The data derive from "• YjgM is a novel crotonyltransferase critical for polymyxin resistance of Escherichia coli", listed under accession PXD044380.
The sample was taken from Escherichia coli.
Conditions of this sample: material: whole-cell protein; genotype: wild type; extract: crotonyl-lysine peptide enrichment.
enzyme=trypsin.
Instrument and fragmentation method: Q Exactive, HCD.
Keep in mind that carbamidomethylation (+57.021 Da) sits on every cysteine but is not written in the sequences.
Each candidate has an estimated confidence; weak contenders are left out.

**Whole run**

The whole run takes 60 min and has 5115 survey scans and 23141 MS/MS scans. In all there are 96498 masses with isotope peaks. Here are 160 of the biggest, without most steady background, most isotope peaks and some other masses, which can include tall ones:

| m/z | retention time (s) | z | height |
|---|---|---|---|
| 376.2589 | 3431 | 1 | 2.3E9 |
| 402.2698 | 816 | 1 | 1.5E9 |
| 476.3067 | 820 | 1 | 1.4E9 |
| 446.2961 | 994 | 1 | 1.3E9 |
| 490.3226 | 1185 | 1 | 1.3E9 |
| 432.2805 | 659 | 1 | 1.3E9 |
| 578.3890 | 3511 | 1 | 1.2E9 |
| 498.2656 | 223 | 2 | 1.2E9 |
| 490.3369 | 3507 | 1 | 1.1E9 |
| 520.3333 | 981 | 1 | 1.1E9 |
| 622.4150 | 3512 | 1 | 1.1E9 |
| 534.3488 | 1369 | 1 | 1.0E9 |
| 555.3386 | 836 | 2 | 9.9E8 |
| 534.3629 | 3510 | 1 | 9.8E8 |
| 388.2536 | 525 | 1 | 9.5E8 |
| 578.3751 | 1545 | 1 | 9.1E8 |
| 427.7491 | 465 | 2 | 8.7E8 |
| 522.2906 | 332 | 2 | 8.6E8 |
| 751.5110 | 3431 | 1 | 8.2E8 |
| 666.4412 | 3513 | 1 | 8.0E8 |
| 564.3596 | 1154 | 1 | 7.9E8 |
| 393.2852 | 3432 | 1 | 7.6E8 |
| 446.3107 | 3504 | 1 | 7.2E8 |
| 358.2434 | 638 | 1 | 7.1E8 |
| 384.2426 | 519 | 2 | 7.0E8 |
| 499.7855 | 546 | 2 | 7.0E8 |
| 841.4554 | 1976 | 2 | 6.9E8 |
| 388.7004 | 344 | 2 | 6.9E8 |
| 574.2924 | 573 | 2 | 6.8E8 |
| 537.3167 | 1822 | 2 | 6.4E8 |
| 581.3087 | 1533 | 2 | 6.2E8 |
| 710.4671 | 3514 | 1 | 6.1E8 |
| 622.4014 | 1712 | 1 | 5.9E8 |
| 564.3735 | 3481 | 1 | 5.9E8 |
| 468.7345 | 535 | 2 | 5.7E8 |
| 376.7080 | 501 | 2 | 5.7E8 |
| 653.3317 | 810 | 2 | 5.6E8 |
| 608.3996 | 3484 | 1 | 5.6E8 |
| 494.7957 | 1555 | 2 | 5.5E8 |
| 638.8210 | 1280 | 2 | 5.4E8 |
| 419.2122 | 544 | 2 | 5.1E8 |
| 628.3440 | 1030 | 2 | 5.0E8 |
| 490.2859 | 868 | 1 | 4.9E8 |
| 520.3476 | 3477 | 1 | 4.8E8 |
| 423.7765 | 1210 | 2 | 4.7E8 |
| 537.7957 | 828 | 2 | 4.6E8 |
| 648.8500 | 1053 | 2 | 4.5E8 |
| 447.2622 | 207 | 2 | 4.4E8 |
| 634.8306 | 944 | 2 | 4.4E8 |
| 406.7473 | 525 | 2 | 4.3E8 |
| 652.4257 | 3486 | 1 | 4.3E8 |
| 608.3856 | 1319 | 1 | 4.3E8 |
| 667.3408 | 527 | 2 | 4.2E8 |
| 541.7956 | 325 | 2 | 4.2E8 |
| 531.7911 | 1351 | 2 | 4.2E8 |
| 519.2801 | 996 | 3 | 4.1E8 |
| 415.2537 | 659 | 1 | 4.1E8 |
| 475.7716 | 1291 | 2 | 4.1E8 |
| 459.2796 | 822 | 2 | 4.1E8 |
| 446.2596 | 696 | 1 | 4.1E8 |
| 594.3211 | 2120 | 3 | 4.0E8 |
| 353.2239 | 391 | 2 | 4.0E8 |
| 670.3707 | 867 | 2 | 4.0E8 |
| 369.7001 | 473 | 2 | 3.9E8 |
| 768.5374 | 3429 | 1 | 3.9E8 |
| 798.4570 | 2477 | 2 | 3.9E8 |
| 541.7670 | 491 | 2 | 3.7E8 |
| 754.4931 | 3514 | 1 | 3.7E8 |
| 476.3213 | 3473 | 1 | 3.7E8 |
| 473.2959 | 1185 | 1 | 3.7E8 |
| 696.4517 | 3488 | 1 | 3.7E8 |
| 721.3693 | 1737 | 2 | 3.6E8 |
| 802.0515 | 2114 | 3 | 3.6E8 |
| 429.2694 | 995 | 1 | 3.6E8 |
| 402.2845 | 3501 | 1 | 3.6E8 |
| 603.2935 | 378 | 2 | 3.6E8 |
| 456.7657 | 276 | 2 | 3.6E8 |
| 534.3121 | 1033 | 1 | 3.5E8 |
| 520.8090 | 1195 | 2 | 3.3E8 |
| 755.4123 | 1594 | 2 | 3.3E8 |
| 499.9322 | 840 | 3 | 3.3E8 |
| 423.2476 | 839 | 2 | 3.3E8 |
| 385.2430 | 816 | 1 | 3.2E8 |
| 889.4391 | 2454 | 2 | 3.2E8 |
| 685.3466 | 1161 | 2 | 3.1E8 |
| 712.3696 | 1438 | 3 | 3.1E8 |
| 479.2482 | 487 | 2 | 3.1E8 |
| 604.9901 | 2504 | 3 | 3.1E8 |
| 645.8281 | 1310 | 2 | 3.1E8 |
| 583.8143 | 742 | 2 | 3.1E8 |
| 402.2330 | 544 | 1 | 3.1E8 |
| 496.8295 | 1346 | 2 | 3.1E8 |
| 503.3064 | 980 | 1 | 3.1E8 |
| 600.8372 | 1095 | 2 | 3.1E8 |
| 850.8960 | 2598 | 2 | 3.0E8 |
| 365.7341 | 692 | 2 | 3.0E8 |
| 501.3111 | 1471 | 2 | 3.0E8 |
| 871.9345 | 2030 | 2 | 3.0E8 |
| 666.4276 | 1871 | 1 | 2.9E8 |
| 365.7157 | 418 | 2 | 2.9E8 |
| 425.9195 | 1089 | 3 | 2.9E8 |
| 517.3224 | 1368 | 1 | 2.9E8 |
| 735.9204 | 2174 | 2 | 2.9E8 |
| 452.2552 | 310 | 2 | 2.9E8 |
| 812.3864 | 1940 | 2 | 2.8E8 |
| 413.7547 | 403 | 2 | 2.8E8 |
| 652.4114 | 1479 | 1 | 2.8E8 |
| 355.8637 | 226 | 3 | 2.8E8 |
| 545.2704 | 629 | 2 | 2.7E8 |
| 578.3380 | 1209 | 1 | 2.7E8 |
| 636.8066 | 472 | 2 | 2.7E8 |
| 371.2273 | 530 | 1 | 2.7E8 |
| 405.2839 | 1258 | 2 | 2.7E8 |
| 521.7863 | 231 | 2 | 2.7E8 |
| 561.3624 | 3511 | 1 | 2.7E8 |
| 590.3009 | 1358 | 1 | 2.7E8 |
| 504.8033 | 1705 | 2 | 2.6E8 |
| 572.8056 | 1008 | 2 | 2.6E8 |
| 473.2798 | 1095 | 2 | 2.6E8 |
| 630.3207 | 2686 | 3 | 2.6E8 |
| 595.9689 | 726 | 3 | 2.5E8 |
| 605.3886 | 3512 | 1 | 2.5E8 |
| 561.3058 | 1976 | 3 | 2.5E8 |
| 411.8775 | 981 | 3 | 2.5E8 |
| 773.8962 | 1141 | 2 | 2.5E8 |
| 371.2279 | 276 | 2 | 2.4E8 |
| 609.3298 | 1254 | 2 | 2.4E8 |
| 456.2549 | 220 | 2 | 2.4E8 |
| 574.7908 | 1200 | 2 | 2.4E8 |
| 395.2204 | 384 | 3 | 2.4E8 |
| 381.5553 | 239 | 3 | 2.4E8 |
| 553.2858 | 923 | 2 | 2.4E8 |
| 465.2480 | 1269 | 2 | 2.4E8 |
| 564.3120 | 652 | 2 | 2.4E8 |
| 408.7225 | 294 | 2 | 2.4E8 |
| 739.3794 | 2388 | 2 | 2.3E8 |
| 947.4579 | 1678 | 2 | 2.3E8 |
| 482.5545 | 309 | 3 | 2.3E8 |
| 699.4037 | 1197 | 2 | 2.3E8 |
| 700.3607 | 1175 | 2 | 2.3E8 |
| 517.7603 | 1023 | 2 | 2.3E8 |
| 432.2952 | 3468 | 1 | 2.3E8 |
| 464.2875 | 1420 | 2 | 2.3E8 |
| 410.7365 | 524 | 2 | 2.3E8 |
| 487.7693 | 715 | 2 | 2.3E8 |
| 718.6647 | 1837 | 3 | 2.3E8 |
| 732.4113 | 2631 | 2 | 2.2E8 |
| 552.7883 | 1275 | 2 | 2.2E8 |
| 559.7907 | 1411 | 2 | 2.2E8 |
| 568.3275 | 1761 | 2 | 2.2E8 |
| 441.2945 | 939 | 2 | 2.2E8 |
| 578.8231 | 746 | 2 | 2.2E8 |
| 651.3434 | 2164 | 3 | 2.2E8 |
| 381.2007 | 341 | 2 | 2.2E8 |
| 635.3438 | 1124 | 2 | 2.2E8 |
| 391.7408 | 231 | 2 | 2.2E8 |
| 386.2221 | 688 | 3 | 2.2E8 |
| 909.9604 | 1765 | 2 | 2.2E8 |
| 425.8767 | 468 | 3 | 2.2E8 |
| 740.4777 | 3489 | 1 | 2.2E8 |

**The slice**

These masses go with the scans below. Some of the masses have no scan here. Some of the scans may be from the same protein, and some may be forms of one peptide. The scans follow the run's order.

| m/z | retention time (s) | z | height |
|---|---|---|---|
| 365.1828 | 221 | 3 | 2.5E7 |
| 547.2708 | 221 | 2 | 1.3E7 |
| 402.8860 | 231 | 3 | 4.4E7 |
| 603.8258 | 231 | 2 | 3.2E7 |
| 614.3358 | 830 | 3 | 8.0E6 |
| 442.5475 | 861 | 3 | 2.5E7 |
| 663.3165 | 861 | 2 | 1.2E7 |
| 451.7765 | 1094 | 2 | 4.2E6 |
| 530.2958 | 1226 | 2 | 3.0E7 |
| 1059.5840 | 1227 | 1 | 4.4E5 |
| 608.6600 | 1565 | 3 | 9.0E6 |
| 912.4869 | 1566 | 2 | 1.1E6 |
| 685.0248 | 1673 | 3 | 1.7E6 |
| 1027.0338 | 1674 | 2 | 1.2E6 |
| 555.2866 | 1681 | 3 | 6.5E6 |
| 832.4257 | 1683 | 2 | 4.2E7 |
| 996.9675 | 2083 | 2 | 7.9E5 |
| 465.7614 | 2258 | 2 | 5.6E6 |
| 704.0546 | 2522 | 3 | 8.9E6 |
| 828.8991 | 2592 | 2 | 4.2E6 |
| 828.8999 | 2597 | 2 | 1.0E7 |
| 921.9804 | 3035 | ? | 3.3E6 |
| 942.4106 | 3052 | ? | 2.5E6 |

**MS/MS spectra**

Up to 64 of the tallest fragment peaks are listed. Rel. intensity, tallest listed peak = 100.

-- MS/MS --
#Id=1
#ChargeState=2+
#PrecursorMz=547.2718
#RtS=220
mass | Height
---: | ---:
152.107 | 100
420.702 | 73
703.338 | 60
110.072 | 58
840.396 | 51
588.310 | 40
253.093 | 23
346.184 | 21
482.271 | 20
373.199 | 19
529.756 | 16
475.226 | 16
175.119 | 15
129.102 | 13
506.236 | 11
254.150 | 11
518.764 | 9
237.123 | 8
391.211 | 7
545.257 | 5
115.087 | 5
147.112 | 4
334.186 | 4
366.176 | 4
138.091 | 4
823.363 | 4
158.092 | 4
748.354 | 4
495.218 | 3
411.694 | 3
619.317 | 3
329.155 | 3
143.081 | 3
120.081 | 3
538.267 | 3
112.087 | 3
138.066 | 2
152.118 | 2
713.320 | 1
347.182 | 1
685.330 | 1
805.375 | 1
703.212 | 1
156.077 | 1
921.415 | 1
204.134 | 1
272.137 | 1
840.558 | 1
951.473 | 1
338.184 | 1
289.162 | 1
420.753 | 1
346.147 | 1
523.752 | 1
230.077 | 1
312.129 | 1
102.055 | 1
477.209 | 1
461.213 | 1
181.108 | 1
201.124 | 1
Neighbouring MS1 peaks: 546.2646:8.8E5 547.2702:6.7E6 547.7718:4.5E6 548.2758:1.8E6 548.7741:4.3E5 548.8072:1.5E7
Peak assignments: 420.702 [y7(2+)], 703.338 [y6], 110.072 [imm H], 840.396 [y7], 588.310 [y5], 253.093 [int. HD], 346.184 [y3], 373.199 [b3-18], 475.226 [y4], 175.119 [y1], 506.236 [b4], 254.150 [b2], 518.764 [y8(2+)], 237.123 [b2-17], 391.211 [b3], 334.186 [int. K[+68.0262]H], 366.176 [int. HDI], 823.363 [y7-17], 158.092 [y1-17], 495.218 [int. HDIE], 411.694 [y7-18(2+)], 619.317 [b5], 329.155 [y3-17], 538.267 [p-18(2+)], 112.087 [imm R-17], 685.330 [y6-18], 272.137 [y2-17], 289.162 [y2], 102.055 [imm E]
Call: GK[+68.0262]HDIEGNR
Assignment confidence: 99%
Protein: Toxin-antitoxin biofilm protein TabA (tabA, P0AF96)

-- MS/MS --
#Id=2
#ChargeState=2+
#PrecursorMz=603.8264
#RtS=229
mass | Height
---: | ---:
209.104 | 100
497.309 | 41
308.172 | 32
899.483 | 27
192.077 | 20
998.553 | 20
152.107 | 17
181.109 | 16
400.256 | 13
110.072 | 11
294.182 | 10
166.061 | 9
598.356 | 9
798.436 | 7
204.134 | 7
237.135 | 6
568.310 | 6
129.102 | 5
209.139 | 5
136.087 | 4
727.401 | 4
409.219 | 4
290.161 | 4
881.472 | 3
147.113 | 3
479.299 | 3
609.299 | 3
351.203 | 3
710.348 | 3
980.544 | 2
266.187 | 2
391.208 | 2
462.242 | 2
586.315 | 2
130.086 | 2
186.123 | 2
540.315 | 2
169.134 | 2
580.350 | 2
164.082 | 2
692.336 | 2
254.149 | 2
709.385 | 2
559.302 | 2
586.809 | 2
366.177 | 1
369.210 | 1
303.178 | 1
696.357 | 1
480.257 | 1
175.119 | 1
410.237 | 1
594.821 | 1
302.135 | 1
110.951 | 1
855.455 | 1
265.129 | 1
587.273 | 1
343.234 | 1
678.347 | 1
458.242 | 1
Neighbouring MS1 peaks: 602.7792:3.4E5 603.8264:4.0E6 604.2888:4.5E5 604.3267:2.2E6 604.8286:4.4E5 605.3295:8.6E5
Peak assignments: 209.104 [b2], 497.309 [y4], 308.172 [b3], 899.483 [y8], 998.553 [y9], 181.109 [a2], 400.256 [y3], 110.072 [imm H], 294.182 [int. PK[+68.0262]], 598.356 [y5], 798.436 [y7], 204.134 [y2], 237.135 [int. HV], 568.310 [y10(2+)], 129.102 [y1-18], 209.139 [int. HV-28], 727.401 [y6], 409.219 [b4], 290.161 [b3-18], 881.472 [y8-18], 147.113 [y1], 479.299 [y4-18], 609.299 [b6], 351.203 [int. PK[+68.0262]G], 710.348 [b7], 980.544 [y9-18], 266.187 [int. PK[+68.0262]-28], 391.208 [b4-18], 462.242 [b5-18], 130.086 [y1-17], 186.123 [y2-18], 580.350 [y5-18], 692.336 [b7-18], 254.149 [int. K[+68.0262]G], 709.385 [y6-18], 559.302 [y10-18(2+)], 480.257 [b5], 594.821 [p-18(2+)], 302.135 [int. TAE]
Call: AHVTAETPK[+68.0262]GK
Assignment confidence: 99%
Protein: Toxin-antitoxin biofilm protein TabA (tabA, P0AF96)

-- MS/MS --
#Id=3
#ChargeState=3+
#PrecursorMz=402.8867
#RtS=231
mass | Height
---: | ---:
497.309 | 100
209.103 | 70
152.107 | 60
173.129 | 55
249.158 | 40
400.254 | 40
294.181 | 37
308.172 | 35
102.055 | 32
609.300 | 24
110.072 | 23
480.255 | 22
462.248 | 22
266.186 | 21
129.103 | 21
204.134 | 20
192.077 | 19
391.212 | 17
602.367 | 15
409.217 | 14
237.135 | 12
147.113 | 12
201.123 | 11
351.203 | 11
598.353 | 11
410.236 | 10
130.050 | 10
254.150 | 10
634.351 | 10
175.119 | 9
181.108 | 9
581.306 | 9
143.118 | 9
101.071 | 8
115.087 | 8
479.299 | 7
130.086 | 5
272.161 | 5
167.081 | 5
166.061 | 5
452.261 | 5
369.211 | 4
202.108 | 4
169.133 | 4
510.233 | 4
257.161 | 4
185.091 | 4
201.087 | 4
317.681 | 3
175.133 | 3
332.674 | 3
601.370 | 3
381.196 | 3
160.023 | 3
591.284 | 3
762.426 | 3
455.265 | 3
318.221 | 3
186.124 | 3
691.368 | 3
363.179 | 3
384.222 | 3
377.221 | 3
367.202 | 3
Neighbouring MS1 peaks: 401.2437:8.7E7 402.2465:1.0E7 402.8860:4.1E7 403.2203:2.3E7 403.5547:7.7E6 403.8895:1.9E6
Same neutral mass as scan 2, at another charge and at about the same time. Recurring here: scan 2's b4, b5, b6, y1, y2, y3, y4 and y5.
Peak assignments: 497.309 [y4], 209.103 [b2], 173.129 [int. VT-28], 249.158 [y4(2+)], 400.254 [y3], 294.181 [int. PK[+68.0262]], 308.172 [b3], 102.055 [imm E], 609.300 [b6], 110.072 [imm H], 480.255 [b5], 462.248 [b5-18], 266.186 [int. PK[+68.0262]-28], 129.103 [y1-18], 204.134 [y2], 391.212 [b4-18], 409.217 [b4], 237.135 [int. HV], 147.113 [y1], 201.123 [int. VT], 351.203 [int. PK[+68.0262]G], 598.353 [y5], 254.150 [int. K[+68.0262]G], 181.108 [a2], 581.306 [a6], 479.299 [y4-18], 130.086 [y1-17], 272.161 [int. VTA], 452.261 [a5], 201.087 [int. AE], 591.284 [b6-18], 186.124 [y2-18]
Call: AHVTAETPK[+68.0262]GK
Assignment confidence: 99%
Protein: Toxin-antitoxin biofilm protein TabA (tabA, P0AF96)

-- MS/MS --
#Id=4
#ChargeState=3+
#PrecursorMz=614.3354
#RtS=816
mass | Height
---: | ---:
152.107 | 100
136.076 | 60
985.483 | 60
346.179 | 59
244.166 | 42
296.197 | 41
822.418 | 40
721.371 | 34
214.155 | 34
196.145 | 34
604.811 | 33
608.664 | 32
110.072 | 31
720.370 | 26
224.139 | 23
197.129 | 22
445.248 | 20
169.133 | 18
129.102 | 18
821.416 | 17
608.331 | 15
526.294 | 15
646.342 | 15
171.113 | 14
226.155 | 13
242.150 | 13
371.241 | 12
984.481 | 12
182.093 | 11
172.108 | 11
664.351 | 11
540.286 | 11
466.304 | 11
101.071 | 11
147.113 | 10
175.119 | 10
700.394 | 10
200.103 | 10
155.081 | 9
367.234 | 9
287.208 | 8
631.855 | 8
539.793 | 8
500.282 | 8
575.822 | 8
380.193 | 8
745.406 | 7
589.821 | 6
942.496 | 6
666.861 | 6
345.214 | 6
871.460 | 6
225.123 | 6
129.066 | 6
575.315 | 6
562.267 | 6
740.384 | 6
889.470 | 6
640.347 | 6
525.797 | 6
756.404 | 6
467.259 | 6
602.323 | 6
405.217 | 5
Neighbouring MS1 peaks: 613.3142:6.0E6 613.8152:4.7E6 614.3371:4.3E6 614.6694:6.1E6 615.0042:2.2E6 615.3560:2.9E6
Peak assignments: 244.166 [y2], 608.664 [p-17(3+)], 110.072 [imm H], 129.102 [y1-18], 608.331 [p-18(3+)], 646.342 [y6], 226.155 [y2-18], 182.093 [b2-18], 172.108 [a2], 540.286 [b9-17(2+)], 101.071 [a1], 147.113 [y1], 700.394 [y12(2+)], 200.103 [b2], 631.855 [y11(2+)], 539.793 [b9-18(2+)], 380.193 [int. IEH], 745.406 [y7], 589.821 [b10-17(2+)], 942.496 [b8-17], 345.214 [y3], 871.460 [b7-17], 575.315 [y10(2+)], 562.267 [b5-17], 740.384 [b13-17(2+)], 640.347 [b11-17(2+)], 756.404 [y13-17(2+)]
Call: QAIEHIK[+68.0262]AHVTAETPK
Assignment confidence: 99%
Protein: Toxin-antitoxin biofilm protein TabA (tabA, P0AF96)

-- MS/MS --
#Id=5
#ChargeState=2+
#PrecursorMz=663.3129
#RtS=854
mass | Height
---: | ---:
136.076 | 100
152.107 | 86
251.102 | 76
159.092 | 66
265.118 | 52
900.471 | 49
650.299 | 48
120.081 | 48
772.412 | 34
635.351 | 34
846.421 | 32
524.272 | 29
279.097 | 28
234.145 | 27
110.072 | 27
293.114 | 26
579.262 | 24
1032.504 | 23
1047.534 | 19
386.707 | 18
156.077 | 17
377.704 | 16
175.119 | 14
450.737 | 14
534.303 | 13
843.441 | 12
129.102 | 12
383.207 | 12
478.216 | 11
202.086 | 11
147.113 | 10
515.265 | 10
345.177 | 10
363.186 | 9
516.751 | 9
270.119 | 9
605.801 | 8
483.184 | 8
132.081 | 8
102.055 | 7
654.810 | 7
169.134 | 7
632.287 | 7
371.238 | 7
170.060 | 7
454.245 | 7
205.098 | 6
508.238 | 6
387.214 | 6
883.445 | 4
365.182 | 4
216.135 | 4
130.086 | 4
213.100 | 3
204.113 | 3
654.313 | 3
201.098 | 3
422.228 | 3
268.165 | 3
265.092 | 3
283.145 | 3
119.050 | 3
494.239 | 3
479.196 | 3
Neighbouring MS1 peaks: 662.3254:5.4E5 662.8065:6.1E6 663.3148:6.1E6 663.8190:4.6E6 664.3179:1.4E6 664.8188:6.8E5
Peak assignments: 136.076 [imm Y], 251.102 [a2], 265.118 [int. TY], 900.471 [y7], 120.081 [imm F], 772.412 [y5], 635.351 [y4], 524.272 [y8(2+)], 279.097 [b2], 110.072 [imm H], 1047.534 [y8], 386.707 [y5(2+)], 377.704 [y5-18(2+)], 175.119 [y1], 450.737 [y7(2+)], 534.303 [y3], 843.441 [y6], 515.265 [y8-18(2+)], 605.801 [y9(2+)], 483.184 [b4], 654.810 [p-17(2+)], 371.238 [y2], 205.098 [int. FG], 883.445 [y7-17], 654.313 [p-18(2+)], 422.228 [y6(2+)]
Call: DYFGAHTYK[+68.0262]R
Assignment confidence: 90%
Protein: 6-phosphogluconate dehydrogenase, decarboxylating (gnd, P00350)

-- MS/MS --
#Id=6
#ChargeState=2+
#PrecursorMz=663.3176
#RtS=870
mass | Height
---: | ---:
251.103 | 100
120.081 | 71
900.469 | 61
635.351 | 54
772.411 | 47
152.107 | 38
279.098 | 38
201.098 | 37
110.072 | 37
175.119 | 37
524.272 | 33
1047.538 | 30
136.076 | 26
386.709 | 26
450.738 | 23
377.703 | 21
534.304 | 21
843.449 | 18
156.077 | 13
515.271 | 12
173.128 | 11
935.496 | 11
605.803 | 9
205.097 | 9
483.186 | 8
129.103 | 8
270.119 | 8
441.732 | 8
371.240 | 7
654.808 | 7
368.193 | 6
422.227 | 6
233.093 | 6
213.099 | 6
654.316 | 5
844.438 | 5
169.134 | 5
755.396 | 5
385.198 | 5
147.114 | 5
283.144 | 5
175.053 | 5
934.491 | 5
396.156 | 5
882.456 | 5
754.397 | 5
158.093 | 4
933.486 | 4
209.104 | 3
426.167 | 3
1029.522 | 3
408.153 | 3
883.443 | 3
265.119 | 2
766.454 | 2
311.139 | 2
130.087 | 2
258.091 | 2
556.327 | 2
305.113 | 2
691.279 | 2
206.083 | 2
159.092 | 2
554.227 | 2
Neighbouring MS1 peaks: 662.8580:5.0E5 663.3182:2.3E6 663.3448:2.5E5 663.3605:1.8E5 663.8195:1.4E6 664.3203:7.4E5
The same precursor as scan 5 and at about the same time. Recurring here: scan 5's y5(2+), y6, y6(2+), y7, y7(2+), y8, y8(2+) and y9(2+).
Peak assignments: 251.103 [a2], 120.081 [imm F], 900.469 [y7], 635.351 [y4], 772.411 [y5], 279.098 [b2], 110.072 [imm H], 175.119 [y1], 524.272 [y8(2+)], 1047.538 [y8], 136.076 [imm Y], 386.709 [y5(2+)], 450.738 [y7(2+)], 377.703 [y5-18(2+)], 534.304 [y3], 843.449 [y6], 515.271 [y8-18(2+)], 605.803 [y9(2+)], 205.097 [int. FG], 483.186 [b4], 441.732 [y7-18(2+)], 371.240 [y2], 654.808 [p-17(2+)], 422.227 [y6(2+)], 654.316 [p-18(2+)], 283.144 [int. YF-28], 882.456 [y7-18], 754.397 [y5-18], 158.093 [y1-17], 209.104 [int. AH], 426.167 [b3], 1029.522 [y8-18], 408.153 [b3-18], 883.443 [y7-17], 265.119 [int. TY], 311.139 [int. YF], 691.279 [b6], 554.227 [b5]
Call: DYFGAHTYK[+68.0262]R
Assignment confidence: 99%
Protein: 6-phosphogluconate dehydrogenase, decarboxylating (gnd, P00350)

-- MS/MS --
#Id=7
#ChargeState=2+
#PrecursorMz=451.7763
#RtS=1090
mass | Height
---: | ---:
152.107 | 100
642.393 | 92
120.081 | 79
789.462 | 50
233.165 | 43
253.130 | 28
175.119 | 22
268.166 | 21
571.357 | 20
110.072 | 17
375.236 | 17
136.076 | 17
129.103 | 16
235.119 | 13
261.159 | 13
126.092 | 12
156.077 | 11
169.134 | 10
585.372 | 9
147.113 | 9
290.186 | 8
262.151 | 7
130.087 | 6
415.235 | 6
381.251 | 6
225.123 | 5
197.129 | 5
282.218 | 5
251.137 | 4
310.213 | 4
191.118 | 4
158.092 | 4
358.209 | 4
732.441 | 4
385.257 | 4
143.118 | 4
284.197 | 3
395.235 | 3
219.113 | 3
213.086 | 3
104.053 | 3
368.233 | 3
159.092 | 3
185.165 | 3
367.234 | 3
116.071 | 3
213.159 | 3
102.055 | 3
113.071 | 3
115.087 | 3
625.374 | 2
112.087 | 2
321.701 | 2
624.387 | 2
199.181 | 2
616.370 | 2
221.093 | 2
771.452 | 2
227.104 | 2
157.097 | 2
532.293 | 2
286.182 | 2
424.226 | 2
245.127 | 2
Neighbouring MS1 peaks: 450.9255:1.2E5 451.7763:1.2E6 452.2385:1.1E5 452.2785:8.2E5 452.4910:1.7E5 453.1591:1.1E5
Peak assignments: 642.393 [y5], 120.081 [imm F], 789.462 [y6], 233.165 [a2], 175.119 [y1], 268.166 [int. AK[+68.0262]], 571.357 [y4], 375.236 [y3], 261.159 [b2], 262.151 [y2], 415.235 [int. FAK[+68.0262]], 381.251 [int. AK[+68.0262]L], 282.218 [int. K[+68.0262]L-28], 310.213 [int. K[+68.0262]L], 191.118 [int. FA-28], 158.092 [y1-17], 358.209 [y3-17], 395.235 [y6(2+)], 219.113 [int. FA], 112.087 [imm R-17], 321.701 [y5(2+)], 771.452 [y6-18], 286.182 [y4(2+)], 245.127 [y2-17]
Call: IFAK[+68.0262]LSR
Assignment confidence: 99%
Protein: Lysine-specific permease LysP (lysP, P25737)

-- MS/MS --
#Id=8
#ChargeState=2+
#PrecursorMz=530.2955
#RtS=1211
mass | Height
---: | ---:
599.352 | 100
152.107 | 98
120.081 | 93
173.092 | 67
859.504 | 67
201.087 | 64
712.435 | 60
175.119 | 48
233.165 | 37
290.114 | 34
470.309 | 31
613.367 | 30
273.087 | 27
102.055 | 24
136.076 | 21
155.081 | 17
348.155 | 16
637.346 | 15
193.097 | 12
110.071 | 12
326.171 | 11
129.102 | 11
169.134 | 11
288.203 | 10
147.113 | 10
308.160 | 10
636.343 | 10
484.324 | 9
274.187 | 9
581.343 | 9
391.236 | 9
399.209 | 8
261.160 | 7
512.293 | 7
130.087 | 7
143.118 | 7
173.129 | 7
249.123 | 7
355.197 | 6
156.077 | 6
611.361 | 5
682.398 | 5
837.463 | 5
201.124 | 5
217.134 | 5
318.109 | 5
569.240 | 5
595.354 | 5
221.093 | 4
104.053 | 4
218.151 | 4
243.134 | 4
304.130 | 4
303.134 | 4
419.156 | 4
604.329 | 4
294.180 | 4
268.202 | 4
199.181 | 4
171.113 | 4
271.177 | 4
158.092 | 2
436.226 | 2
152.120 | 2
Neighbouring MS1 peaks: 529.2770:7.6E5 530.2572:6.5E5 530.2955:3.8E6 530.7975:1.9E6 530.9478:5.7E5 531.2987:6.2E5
Peak assignments: 599.352 [y4], 120.081 [imm F], 173.092 [a2], 859.504 [y6], 201.087 [b2], 712.435 [y5], 175.119 [y1], 233.165 [int. FI-28], 470.309 [y3], 102.055 [imm E], 348.155 [b3], 326.171 [int. EK[+68.0262]], 308.160 [int. EK[+68.0262]-18], 274.187 [y2], 581.343 [y4-18], 261.160 [int. FI], 243.134 [int. IE], 158.092 [y1-17]
Call: AEFIEK[+68.0262]VR
Assignment confidence: 99%
Protein: 6-phosphogluconate dehydrogenase, decarboxylating (gnd, P00350)

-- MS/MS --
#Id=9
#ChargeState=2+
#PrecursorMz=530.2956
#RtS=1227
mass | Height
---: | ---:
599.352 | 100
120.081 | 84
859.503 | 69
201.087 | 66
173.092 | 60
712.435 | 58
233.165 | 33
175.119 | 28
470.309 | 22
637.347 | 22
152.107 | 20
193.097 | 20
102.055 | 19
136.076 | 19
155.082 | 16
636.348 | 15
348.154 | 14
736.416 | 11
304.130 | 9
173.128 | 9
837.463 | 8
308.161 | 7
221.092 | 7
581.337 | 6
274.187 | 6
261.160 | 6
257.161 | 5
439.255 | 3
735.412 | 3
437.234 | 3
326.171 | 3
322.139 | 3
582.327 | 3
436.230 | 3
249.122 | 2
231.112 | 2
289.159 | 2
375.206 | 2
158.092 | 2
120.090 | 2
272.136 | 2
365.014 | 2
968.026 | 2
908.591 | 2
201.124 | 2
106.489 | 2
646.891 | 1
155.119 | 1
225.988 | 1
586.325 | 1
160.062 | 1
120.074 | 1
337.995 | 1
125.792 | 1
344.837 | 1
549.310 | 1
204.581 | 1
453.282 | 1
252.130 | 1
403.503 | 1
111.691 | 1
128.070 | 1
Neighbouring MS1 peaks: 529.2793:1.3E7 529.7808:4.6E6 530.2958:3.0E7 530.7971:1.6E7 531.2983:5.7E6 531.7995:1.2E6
Same precursor as scan 8 and at about the same time. Shared peaks include scan 8's b2, b3, y1, y2, y3, y4, y5 and y6.
Peak assignments: 599.352 [y4], 120.081 [imm F], 859.503 [y6], 201.087 [b2], 173.092 [a2], 712.435 [y5], 233.165 [int. FI-28], 175.119 [y1], 470.309 [y3], 102.055 [imm E], 348.154 [b3], 308.161 [int. EK[+68.0262]-18], 581.337 [y4-18], 274.187 [y2], 261.160 [int. FI], 257.161 [y2-17], 439.255 [int. IEK[+68.0262]], 326.171 [int. EK[+68.0262]], 582.327 [y4-17], 158.092 [y1-17], 586.325 [int. FIEK[+68.0262]], 453.282 [y3-17]
Call: AEFIEK[+68.0262]VR
Assignment confidence: 99%
Protein: 6-phosphogluconate dehydrogenase, decarboxylating (gnd, P00350)
Likely also present: GYTVSIFNR (2+), giving 221.092 [b2], 322.139 [b3], 436.230 [y3], 549.310 [y4], 636.348 [y5], 735.412 [y6]

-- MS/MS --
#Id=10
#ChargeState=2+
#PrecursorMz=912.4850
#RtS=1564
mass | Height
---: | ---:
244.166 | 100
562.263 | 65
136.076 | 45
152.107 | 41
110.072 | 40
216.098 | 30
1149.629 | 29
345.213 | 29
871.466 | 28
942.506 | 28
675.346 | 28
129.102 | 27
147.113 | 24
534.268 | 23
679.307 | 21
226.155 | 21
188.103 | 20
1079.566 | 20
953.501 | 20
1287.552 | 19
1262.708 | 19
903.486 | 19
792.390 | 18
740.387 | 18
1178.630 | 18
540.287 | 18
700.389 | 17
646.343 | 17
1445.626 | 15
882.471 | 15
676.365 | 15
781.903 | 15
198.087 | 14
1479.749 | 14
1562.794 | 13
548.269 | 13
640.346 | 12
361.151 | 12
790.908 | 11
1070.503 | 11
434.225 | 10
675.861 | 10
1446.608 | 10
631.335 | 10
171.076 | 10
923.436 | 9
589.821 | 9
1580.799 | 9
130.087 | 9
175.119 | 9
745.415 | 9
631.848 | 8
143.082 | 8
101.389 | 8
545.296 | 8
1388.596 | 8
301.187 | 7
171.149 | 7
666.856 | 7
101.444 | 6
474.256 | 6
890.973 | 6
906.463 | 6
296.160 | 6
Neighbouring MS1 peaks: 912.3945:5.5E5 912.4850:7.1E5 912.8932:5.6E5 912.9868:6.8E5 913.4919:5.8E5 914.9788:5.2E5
Compared with scan 4, this peptide measures about 17.03 Da lighter. Recurring here: that scan's y1, y2, y3, y6, y7 and y12(2+).
Peak assignments: 244.166 [y2], 562.263 [b5], 110.072 [imm H], 1149.629 [y10], 345.213 [y3], 871.466 [b7], 942.506 [b8], 675.346 [b6], 129.102 [y1-18], 147.113 [y1], 534.268 [a5], 226.155 [y2-18], 1079.566 [b9], 953.501 [y9], 1262.708 [y11], 903.486 [p-18(2+)], 740.387 [b13(2+)], 1178.630 [b10], 540.287 [b9(2+)], 700.389 [y12(2+)], 646.343 [y6], 882.471 [y8], 676.365 [b12(2+) iso1], 781.903 [b14-18(2+)], 1479.749 [b13], 1562.794 [b14-18], 640.346 [b11(2+)], 790.908 [b14(2+)], 675.861 [b12(2+)], 631.335 [b11-18(2+)], 589.821 [b10(2+)], 1580.799 [b14], 130.087 [y1-17], 745.415 [y7], 545.296 [y5], 666.856 [b12-18(2+)], 474.256 [y4], 296.160 [b3]
Call: [-17.0265]-QAIEHIK[+68.0262]AHVTAETPK
Assignment confidence: 99%
Protein: Toxin-antitoxin biofilm protein TabA (tabA, P0AF96)
Likely also present: NTYGTGCFMLMNTGEK (2+), giving 216.098 [b2], 434.225 [y4], 548.269 [y5], 679.307 [y6], 792.390 [y7], 923.436 [y8], 1070.503 [y9], 1287.552 [y11], 1388.596 [y12], 1445.626 [y13]

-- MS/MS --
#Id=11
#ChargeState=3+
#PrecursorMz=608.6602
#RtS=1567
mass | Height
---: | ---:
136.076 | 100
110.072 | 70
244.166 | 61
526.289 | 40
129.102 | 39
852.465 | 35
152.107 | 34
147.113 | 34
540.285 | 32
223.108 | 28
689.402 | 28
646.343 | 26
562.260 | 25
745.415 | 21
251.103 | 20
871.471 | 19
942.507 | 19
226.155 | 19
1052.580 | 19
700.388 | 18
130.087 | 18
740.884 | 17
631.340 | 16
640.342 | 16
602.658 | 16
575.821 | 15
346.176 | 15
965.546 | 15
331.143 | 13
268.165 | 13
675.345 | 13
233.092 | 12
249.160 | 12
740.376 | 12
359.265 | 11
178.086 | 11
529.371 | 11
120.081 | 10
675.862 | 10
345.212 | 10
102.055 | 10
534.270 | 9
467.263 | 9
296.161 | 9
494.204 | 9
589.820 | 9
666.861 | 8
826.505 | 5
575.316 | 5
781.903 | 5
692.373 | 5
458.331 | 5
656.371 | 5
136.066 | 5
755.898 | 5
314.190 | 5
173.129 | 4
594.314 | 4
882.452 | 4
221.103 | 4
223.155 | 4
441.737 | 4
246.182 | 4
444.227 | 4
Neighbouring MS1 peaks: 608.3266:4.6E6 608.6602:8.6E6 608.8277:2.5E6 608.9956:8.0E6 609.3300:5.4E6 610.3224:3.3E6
The same neutral mass as scan 10, in a different charge state and at about the same time. Shared peaks include scan 10's b12(2+), b13(2+), y1, y2, y3, y6, y7 and y12(2+).
Peak assignments: 110.072 [imm H], 244.166 [y2], 129.102 [y1-18], 147.113 [y1], 540.285 [b9(2+)], 646.343 [y6], 562.260 [b5], 745.415 [y7], 871.471 [b7], 942.507 [b8], 226.155 [y2-18], 700.388 [y12(2+)], 130.087 [y1-17], 740.884 [b13(2+) iso1], 631.340 [b11-18(2+)], 640.342 [b11(2+)], 602.658 [p-18(3+)], 268.165 [a3], 675.345 [b6], 740.376 [b13(2+)], 675.862 [b12(2+)], 345.212 [y3], 102.055 [imm E], 534.270 [a5], 296.161 [b3], 589.820 [b10(2+)], 666.861 [b12-18(2+)], 575.316 [y10(2+)], 781.903 [b14-18(2+)], 755.898 [y13-18(2+)], 441.737 [y8(2+)]
Call: [-17.0265]-QAIEHIK[+68.0262]AHVTAETPK
Assignment confidence: 99%
Protein: Toxin-antitoxin biofilm protein TabA (tabA, P0AF96)

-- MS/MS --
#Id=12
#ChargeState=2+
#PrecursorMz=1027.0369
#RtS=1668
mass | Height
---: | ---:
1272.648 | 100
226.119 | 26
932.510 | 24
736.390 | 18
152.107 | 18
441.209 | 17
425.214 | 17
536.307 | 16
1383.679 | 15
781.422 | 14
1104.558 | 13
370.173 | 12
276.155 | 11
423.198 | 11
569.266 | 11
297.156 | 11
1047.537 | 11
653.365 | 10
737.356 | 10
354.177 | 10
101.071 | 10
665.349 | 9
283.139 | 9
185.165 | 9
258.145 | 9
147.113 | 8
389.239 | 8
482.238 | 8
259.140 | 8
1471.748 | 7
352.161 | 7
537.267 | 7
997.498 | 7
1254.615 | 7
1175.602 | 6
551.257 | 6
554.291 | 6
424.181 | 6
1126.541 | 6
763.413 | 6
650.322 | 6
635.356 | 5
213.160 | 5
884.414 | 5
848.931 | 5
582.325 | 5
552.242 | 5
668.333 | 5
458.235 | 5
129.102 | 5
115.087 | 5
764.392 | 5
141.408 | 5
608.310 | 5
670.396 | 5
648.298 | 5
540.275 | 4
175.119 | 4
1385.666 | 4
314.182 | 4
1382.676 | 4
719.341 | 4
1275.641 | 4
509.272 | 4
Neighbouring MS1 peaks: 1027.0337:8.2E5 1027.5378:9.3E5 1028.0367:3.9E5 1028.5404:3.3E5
Peak assignments: 1272.648 [y11], 226.119 [int. PQ], 932.510 [y7], 736.390 [y6], 425.214 [int. PQAQ], 536.307 [y4], 1383.679 [y12-17], 781.422 [b8], 1104.558 [y9], 370.173 [int. SGPQ], 276.155 [y2], 297.156 [int. PQA], 1047.537 [y8], 653.365 [b7], 354.177 [int. GPQA], 101.071 [imm Q], 665.349 [y5], 283.139 [int. GPQ], 185.165 [a2], 258.145 [y2-18], 147.113 [y1], 389.239 [y3], 1471.748 [y13], 537.267 [int. PAGDK[+68.0262]], 1175.602 [y10], 763.413 [b8-18], 635.356 [b7-18], 213.160 [b2], 848.931 [y15(2+)], 582.325 [b6], 129.102 [y1-18], 764.392 [b8-17]
Call: VLSGPQAQPAGDK[+68.0262]AEFIEK
Assignment confidence: 99%
Protein: 6-phosphogluconate dehydrogenase, decarboxylating (gnd, P00350)

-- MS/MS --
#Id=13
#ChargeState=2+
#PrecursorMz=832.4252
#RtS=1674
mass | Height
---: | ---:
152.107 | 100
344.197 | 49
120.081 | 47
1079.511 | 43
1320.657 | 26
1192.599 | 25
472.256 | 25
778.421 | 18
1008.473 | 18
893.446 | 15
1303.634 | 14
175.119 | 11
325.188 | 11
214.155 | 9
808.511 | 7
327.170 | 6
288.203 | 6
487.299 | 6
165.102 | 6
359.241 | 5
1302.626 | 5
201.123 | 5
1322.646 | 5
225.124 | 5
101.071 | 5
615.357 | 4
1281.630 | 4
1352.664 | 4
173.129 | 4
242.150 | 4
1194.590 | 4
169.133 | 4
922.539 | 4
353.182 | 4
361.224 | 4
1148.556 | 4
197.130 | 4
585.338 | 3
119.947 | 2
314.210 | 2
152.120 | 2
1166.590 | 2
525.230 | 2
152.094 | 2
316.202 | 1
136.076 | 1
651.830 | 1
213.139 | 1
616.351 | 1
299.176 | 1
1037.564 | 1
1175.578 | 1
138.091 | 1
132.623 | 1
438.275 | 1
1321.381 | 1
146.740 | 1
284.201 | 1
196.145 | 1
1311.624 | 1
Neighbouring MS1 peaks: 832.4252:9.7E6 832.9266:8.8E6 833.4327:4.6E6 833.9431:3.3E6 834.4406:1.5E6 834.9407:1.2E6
Peak assignments: 344.197 [b2], 120.081 [imm F], 1079.511 [y9], 1320.657 [y11], 1192.599 [y10], 472.256 [b3], 778.421 [y6], 1008.473 [y8], 893.446 [y7], 1303.634 [y11-17], 175.119 [y1], 325.188 [int. K[+68.0262]Q], 214.155 [int. QI-28], 327.170 [b2-17], 288.203 [y2], 487.299 [y4], 359.241 [y3], 101.071 [imm Q], 615.357 [y5], 242.150 [int. QI], 585.338 [b4], 316.202 [a2], 136.076 [imm Y], 651.830 [y11-18(2+)], 1175.578 [y10-17]
Call: FK[+68.0262]QIADDYQQALR
Assignment confidence: 90%
Protein: 6-phosphogluconate dehydrogenase, decarboxylating (gnd, P00350)

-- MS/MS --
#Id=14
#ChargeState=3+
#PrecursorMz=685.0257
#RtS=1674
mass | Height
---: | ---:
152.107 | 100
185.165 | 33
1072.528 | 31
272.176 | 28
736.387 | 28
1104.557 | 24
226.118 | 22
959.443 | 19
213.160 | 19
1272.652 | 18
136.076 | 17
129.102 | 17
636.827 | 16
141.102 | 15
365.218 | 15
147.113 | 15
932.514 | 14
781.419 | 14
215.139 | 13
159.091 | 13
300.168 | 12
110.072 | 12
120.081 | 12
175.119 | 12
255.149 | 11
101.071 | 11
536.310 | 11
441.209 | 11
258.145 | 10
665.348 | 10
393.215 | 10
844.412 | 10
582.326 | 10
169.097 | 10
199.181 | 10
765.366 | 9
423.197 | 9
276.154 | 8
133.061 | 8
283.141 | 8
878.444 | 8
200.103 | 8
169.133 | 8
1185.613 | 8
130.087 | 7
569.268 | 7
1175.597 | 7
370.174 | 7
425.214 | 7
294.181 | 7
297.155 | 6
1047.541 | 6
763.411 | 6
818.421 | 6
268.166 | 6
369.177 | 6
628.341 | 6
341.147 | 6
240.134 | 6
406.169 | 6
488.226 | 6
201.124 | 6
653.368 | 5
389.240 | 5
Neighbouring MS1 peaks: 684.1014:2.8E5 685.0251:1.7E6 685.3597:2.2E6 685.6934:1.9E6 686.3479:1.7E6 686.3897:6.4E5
Same neutral mass as scan 12, in a different charge state and at about the same time. Recurring here: that scan's y4, y5, y6, y7, y8, y9, y10 and y11.
Peak assignments: 185.165 [a2], 736.387 [y6], 1104.557 [y9], 226.118 [int. PAG], 213.160 [b2], 1272.652 [y11], 129.102 [y1-18], 636.827 [y11(2+)], 147.113 [y1], 932.514 [y7], 781.419 [b8], 120.081 [imm F], 101.071 [imm Q], 536.310 [y4], 258.145 [y2-18], 665.348 [y5], 582.326 [b6], 276.154 [y2], 283.141 [int. GPQ], 130.087 [y1-17], 1175.597 [y10], 370.174 [int. SGPQ], 425.214 [int. PQAQ], 297.155 [int. PQA], 1047.541 [y8], 763.411 [b8-18], 369.177 [int. GDK[+68.0262]], 341.147 [int. PAGD], 653.368 [b7], 389.240 [y3]
Call: VLSGPQAQPAGDK[+68.0262]AEFIEK
Assignment confidence: 99%
Protein: 6-phosphogluconate dehydrogenase, decarboxylating (gnd, P00350)

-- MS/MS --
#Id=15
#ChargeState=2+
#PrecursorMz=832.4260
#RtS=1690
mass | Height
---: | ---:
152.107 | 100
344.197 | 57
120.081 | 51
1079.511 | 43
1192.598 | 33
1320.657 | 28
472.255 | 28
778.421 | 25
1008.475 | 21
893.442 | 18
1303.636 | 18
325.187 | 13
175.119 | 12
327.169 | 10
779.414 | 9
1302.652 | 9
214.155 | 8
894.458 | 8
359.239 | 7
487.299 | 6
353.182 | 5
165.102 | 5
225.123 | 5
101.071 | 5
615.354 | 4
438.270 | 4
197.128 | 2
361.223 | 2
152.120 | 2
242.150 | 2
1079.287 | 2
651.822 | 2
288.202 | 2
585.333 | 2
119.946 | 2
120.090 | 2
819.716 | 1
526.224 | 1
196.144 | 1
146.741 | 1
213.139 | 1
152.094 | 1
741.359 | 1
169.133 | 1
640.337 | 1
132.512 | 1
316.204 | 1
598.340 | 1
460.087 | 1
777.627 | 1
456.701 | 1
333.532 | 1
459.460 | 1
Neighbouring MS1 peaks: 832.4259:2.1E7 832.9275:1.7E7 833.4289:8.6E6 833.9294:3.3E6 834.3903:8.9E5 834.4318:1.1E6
The same precursor as scan 13 and at about the same time. Recurring here: that scan's y4, y5, y6, y7, y8, y9, y10 and y11.
Peak assignments: 344.197 [b2], 120.081 [imm F], 1079.511 [y9], 1192.598 [y10], 1320.657 [y11], 472.255 [b3], 778.421 [y6], 1008.475 [y8], 893.442 [y7], 1303.636 [y11-17], 325.187 [int. K[+68.0262]Q], 175.119 [y1], 327.169 [b2-17], 1302.652 [y11-18], 214.155 [int. QI-28], 359.239 [y3], 487.299 [y4], 101.071 [imm Q], 615.354 [y5], 438.270 [int. K[+68.0262]QI], 242.150 [int. QI], 651.822 [y11-18(2+)], 288.202 [y2], 585.333 [b4], 316.204 [a2]
Call: FK[+68.0262]QIADDYQQALR
Assignment confidence: 90%
Protein: 6-phosphogluconate dehydrogenase, decarboxylating (gnd, P00350)

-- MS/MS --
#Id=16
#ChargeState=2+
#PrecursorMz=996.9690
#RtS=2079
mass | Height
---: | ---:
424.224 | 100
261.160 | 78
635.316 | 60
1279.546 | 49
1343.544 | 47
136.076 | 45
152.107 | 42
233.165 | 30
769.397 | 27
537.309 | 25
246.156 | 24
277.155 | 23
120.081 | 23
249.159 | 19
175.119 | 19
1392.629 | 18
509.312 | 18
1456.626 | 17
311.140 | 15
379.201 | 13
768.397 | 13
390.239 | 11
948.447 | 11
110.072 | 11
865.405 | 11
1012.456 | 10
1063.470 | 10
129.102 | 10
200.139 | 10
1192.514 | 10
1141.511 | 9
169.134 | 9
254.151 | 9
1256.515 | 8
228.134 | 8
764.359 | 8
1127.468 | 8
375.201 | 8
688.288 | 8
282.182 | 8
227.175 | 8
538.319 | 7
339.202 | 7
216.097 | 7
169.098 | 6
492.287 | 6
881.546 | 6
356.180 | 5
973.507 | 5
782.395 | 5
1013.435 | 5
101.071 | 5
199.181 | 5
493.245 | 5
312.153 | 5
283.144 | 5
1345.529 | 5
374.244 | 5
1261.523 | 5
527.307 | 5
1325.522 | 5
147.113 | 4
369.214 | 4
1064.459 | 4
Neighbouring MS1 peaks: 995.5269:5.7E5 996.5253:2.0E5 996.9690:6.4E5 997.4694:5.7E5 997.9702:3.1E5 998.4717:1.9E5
Peak assignments: 424.224 [b3], 261.160 [b2], 635.316 [y5], 1279.546 [y11-64], 1343.544 [y11], 136.076 [imm Y], 233.165 [a2], 537.309 [b4], 246.156 [y2], 277.155 [int. YL], 120.081 [imm F], 249.159 [int. YL-28], 175.119 [y1], 1392.629 [y12-64], 509.312 [a4], 1456.626 [y12], 311.140 [int. FY], 390.239 [int. YLI], 948.447 [y8-64], 865.405 [y7], 1063.470 [y9-64], 1192.514 [y10-64], 1256.515 [y10], 764.359 [y6], 1127.468 [y9], 375.201 [y3], 227.175 [int. LI], 199.181 [int. LI-28], 283.144 [int. FY-28], 1325.522 [y11-18]
Call: LFYLISEDM[+15.9949]TEPYEAR
Assignment confidence: 99%
Protein: Toxin-antitoxin biofilm protein TabA (tabA, P0AF96)

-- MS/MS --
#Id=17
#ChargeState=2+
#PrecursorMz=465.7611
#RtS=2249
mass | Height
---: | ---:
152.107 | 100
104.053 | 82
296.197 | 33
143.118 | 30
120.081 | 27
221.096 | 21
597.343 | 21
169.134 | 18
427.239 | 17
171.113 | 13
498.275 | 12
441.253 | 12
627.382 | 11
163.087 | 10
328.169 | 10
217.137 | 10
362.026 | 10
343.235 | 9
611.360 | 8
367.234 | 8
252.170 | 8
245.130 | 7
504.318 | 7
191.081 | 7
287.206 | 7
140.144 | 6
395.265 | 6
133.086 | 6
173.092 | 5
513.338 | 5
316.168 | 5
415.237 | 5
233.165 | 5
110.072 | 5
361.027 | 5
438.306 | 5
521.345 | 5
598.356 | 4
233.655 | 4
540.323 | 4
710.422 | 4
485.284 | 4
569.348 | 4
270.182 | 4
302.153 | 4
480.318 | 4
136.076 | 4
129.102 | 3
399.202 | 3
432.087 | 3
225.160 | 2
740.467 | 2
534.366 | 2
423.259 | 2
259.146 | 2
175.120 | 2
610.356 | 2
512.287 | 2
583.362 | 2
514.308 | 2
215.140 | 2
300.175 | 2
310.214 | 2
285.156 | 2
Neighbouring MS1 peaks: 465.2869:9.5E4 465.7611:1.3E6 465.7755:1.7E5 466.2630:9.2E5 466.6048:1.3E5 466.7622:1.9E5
Peak assignments: 104.053 [imm M], 143.118 [a2], 221.096 [y2], 597.343 [b5], 427.239 [int. VK[+68.0262]M], 171.113 [b2], 441.253 [int. K[+68.0262]ML], 252.170 [b3-18], 395.265 [int. VVK[+68.0262]], 316.168 [y3-18], 233.655 [b4(2+)], 540.323 [int. VK[+68.0262]ML], 710.422 [b6], 569.348 [a5], 270.182 [b3]
Call: AVVK[+68.0262]MLMA
Assignment confidence: 60%
Protein: Toxin-antitoxin biofilm protein TabA (tabA, P0AF96), if the peptide is right

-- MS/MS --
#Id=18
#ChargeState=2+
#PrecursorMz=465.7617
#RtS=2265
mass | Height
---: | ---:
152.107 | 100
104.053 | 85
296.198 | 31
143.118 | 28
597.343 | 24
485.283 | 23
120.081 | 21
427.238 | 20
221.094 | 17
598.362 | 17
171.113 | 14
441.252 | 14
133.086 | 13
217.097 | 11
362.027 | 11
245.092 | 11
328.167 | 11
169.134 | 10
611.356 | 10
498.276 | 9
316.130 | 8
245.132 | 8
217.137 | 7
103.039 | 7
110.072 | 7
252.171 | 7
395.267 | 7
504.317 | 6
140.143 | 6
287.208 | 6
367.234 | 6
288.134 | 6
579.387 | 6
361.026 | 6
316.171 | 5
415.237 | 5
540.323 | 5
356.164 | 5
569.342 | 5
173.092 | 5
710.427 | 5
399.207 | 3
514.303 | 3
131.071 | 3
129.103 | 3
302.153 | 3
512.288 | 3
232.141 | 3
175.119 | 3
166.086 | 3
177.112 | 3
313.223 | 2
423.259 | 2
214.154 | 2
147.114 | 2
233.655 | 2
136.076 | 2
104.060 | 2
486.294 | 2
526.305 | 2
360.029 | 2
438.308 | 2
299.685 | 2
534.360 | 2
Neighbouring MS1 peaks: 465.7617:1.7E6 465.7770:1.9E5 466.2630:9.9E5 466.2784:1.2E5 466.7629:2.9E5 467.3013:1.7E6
Peak assignments: 104.053 [imm M], 143.118 [a2], 597.343 [b5], 427.238 [int. VK[+68.0262]M], 221.094 [y2], 171.113 [b2], 441.252 [int. K[+68.0262]ML], 252.171 [b3-18], 395.267 [int. VVK[+68.0262]], 316.171 [y3-18], 540.323 [int. VK[+68.0262]ML], 710.427 [b6], 233.655 [b4(2+)], 526.305 [int. VVK[+68.0262]M]
Call: AVVK[+68.0262]MLMA
Assignment confidence: 45%
Protein: Toxin-antitoxin biofilm protein TabA (tabA, P0AF96), if the peptide is right

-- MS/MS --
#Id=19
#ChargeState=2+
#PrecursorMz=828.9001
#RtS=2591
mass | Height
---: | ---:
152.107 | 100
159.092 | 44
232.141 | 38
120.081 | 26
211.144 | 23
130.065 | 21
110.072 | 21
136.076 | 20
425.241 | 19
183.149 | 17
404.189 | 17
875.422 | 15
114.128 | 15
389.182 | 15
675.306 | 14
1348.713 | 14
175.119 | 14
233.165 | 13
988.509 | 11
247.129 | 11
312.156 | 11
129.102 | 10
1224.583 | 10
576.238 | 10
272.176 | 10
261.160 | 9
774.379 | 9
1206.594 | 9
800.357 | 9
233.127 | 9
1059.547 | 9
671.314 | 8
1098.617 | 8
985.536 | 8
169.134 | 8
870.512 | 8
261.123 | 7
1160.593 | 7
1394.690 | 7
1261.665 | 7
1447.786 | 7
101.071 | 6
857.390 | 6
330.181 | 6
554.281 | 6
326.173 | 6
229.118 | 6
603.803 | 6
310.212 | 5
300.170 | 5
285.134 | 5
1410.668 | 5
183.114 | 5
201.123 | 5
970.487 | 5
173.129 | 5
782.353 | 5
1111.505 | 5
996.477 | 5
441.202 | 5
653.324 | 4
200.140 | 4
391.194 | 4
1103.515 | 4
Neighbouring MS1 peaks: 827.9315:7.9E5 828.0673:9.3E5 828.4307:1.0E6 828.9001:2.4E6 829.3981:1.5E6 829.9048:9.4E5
Peak assignments: 159.092 [imm W], 120.081 [imm F], 110.072 [imm H], 425.241 [b3], 247.129 [y2], 1224.583 [b10], 800.357 [y6], 554.281 [b4], 229.118 [b2], 1410.668 [b11], 201.123 [a2], 782.353 [y6-18], 1103.515 [y9]
Call: IDK[+68.0262]EGVFHTEWLD
Assignment confidence: 99%
Protein: 6-phosphogluconate dehydrogenase, decarboxylating (gnd, P00350)

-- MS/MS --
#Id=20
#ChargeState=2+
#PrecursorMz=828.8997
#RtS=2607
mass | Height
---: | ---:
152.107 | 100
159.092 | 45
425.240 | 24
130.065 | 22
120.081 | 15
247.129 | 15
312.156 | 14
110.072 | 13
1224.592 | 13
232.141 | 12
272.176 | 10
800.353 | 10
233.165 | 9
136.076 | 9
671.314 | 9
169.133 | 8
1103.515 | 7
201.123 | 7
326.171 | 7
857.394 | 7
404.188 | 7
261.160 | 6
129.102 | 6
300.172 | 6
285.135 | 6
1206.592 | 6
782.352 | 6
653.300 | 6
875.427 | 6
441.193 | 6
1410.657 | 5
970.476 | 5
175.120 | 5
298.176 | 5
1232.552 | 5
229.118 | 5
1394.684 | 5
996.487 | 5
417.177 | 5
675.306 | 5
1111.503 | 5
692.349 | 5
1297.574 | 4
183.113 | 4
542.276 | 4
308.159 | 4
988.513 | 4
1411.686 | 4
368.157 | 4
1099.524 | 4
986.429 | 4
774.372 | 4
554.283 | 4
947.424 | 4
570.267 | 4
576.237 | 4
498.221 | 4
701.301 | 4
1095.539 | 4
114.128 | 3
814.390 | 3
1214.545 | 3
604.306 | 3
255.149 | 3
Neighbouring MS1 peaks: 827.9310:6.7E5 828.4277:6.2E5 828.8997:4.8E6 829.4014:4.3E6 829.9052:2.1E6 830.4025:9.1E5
The same precursor as scan 19 and at about the same time. Recurring here: scan 19's b2, b3, b4, b10, b11, y2, y6 and y9.
Peak assignments: 159.092 [imm W], 425.240 [b3], 120.081 [imm F], 247.129 [y2], 110.072 [imm H], 1224.592 [b10], 800.353 [y6], 1103.515 [y9], 201.123 [a2], 782.352 [y6-18], 1410.657 [b11], 1232.552 [y10], 229.118 [b2], 417.177 [int. TEW], 368.157 [int. HTE], 554.283 [b4], 947.424 [y7], 498.221 [int. DK[+68.0262]EG], 1095.539 [b9], 1214.545 [y10-18]
Call: IDK[+68.0262]EGVFHTEWLD
Assignment confidence: 99%
Protein: 6-phosphogluconate dehydrogenase, decarboxylating (gnd, P00350)

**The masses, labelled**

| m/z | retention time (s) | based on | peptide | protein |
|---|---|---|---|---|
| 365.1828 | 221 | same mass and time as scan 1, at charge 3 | GK[+68.0262]HDIEGNR | tabA |
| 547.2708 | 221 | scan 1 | GK[+68.0262]HDIEGNR | tabA |
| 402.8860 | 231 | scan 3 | AHVTAETPK[+68.0262]GK | tabA |
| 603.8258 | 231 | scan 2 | AHVTAETPK[+68.0262]GK | tabA |
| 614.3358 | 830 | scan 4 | QAIEHIK[+68.0262]AHVTAETPK | tabA |
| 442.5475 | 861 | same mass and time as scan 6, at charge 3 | DYFGAHTYK[+68.0262]R | gnd |
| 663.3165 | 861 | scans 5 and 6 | DYFGAHTYK[+68.0262]R | gnd |
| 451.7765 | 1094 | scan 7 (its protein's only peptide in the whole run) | IFAK[+68.0262]LSR | lysP (rests on one peptide) |
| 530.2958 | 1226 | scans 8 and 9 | AEFIEK[+68.0262]VR | gnd |
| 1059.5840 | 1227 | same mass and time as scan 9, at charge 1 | AEFIEK[+68.0262]VR | gnd |
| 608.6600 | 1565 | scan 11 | [-17.0265]-QAIEHIK[+68.0262]AHVTAETPK | tabA |
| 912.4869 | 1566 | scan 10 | [-17.0265]-QAIEHIK[+68.0262]AHVTAETPK | tabA |
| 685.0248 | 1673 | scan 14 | VLSGPQAQPAGDK[+68.0262]AEFIEK | gnd |
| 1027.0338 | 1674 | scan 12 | VLSGPQAQPAGDK[+68.0262]AEFIEK | gnd |
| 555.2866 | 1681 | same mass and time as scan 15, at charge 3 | FK[+68.0262]QIADDYQQALR | gnd |
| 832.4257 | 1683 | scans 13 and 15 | FK[+68.0262]QIADDYQQALR | gnd |
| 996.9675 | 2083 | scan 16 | LFYLISEDM[+15.9949]TEPYEAR | tabA |
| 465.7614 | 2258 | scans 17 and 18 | AVVK[+68.0262]MLMA (uncertain) | tabA, if the peptide is right |
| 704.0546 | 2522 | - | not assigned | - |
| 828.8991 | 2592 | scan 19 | IDK[+68.0262]EGVFHTEWLD | gnd |
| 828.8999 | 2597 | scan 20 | IDK[+68.0262]EGVFHTEWLD | gnd |
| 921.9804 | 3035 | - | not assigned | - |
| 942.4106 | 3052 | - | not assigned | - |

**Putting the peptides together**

- Scans 1, 2, 3, 4, 10, 11 and 16: 4 peptides of Toxin-antitoxin biofilm protein TabA (tabA, P0AF96). These scans cover residues 19-59 of its 150 residues. Scans 17 and 18 may belong here too.
- Scans 5, 6, 8, 9, 12, 13, 14, 15, 19 and 20: 5 peptides of 6-phosphogluconate dehydrogenase, decarboxylating (gnd, P00350). These scans cover residues 302-322, 393-405 and 446-468 of its 468 residues.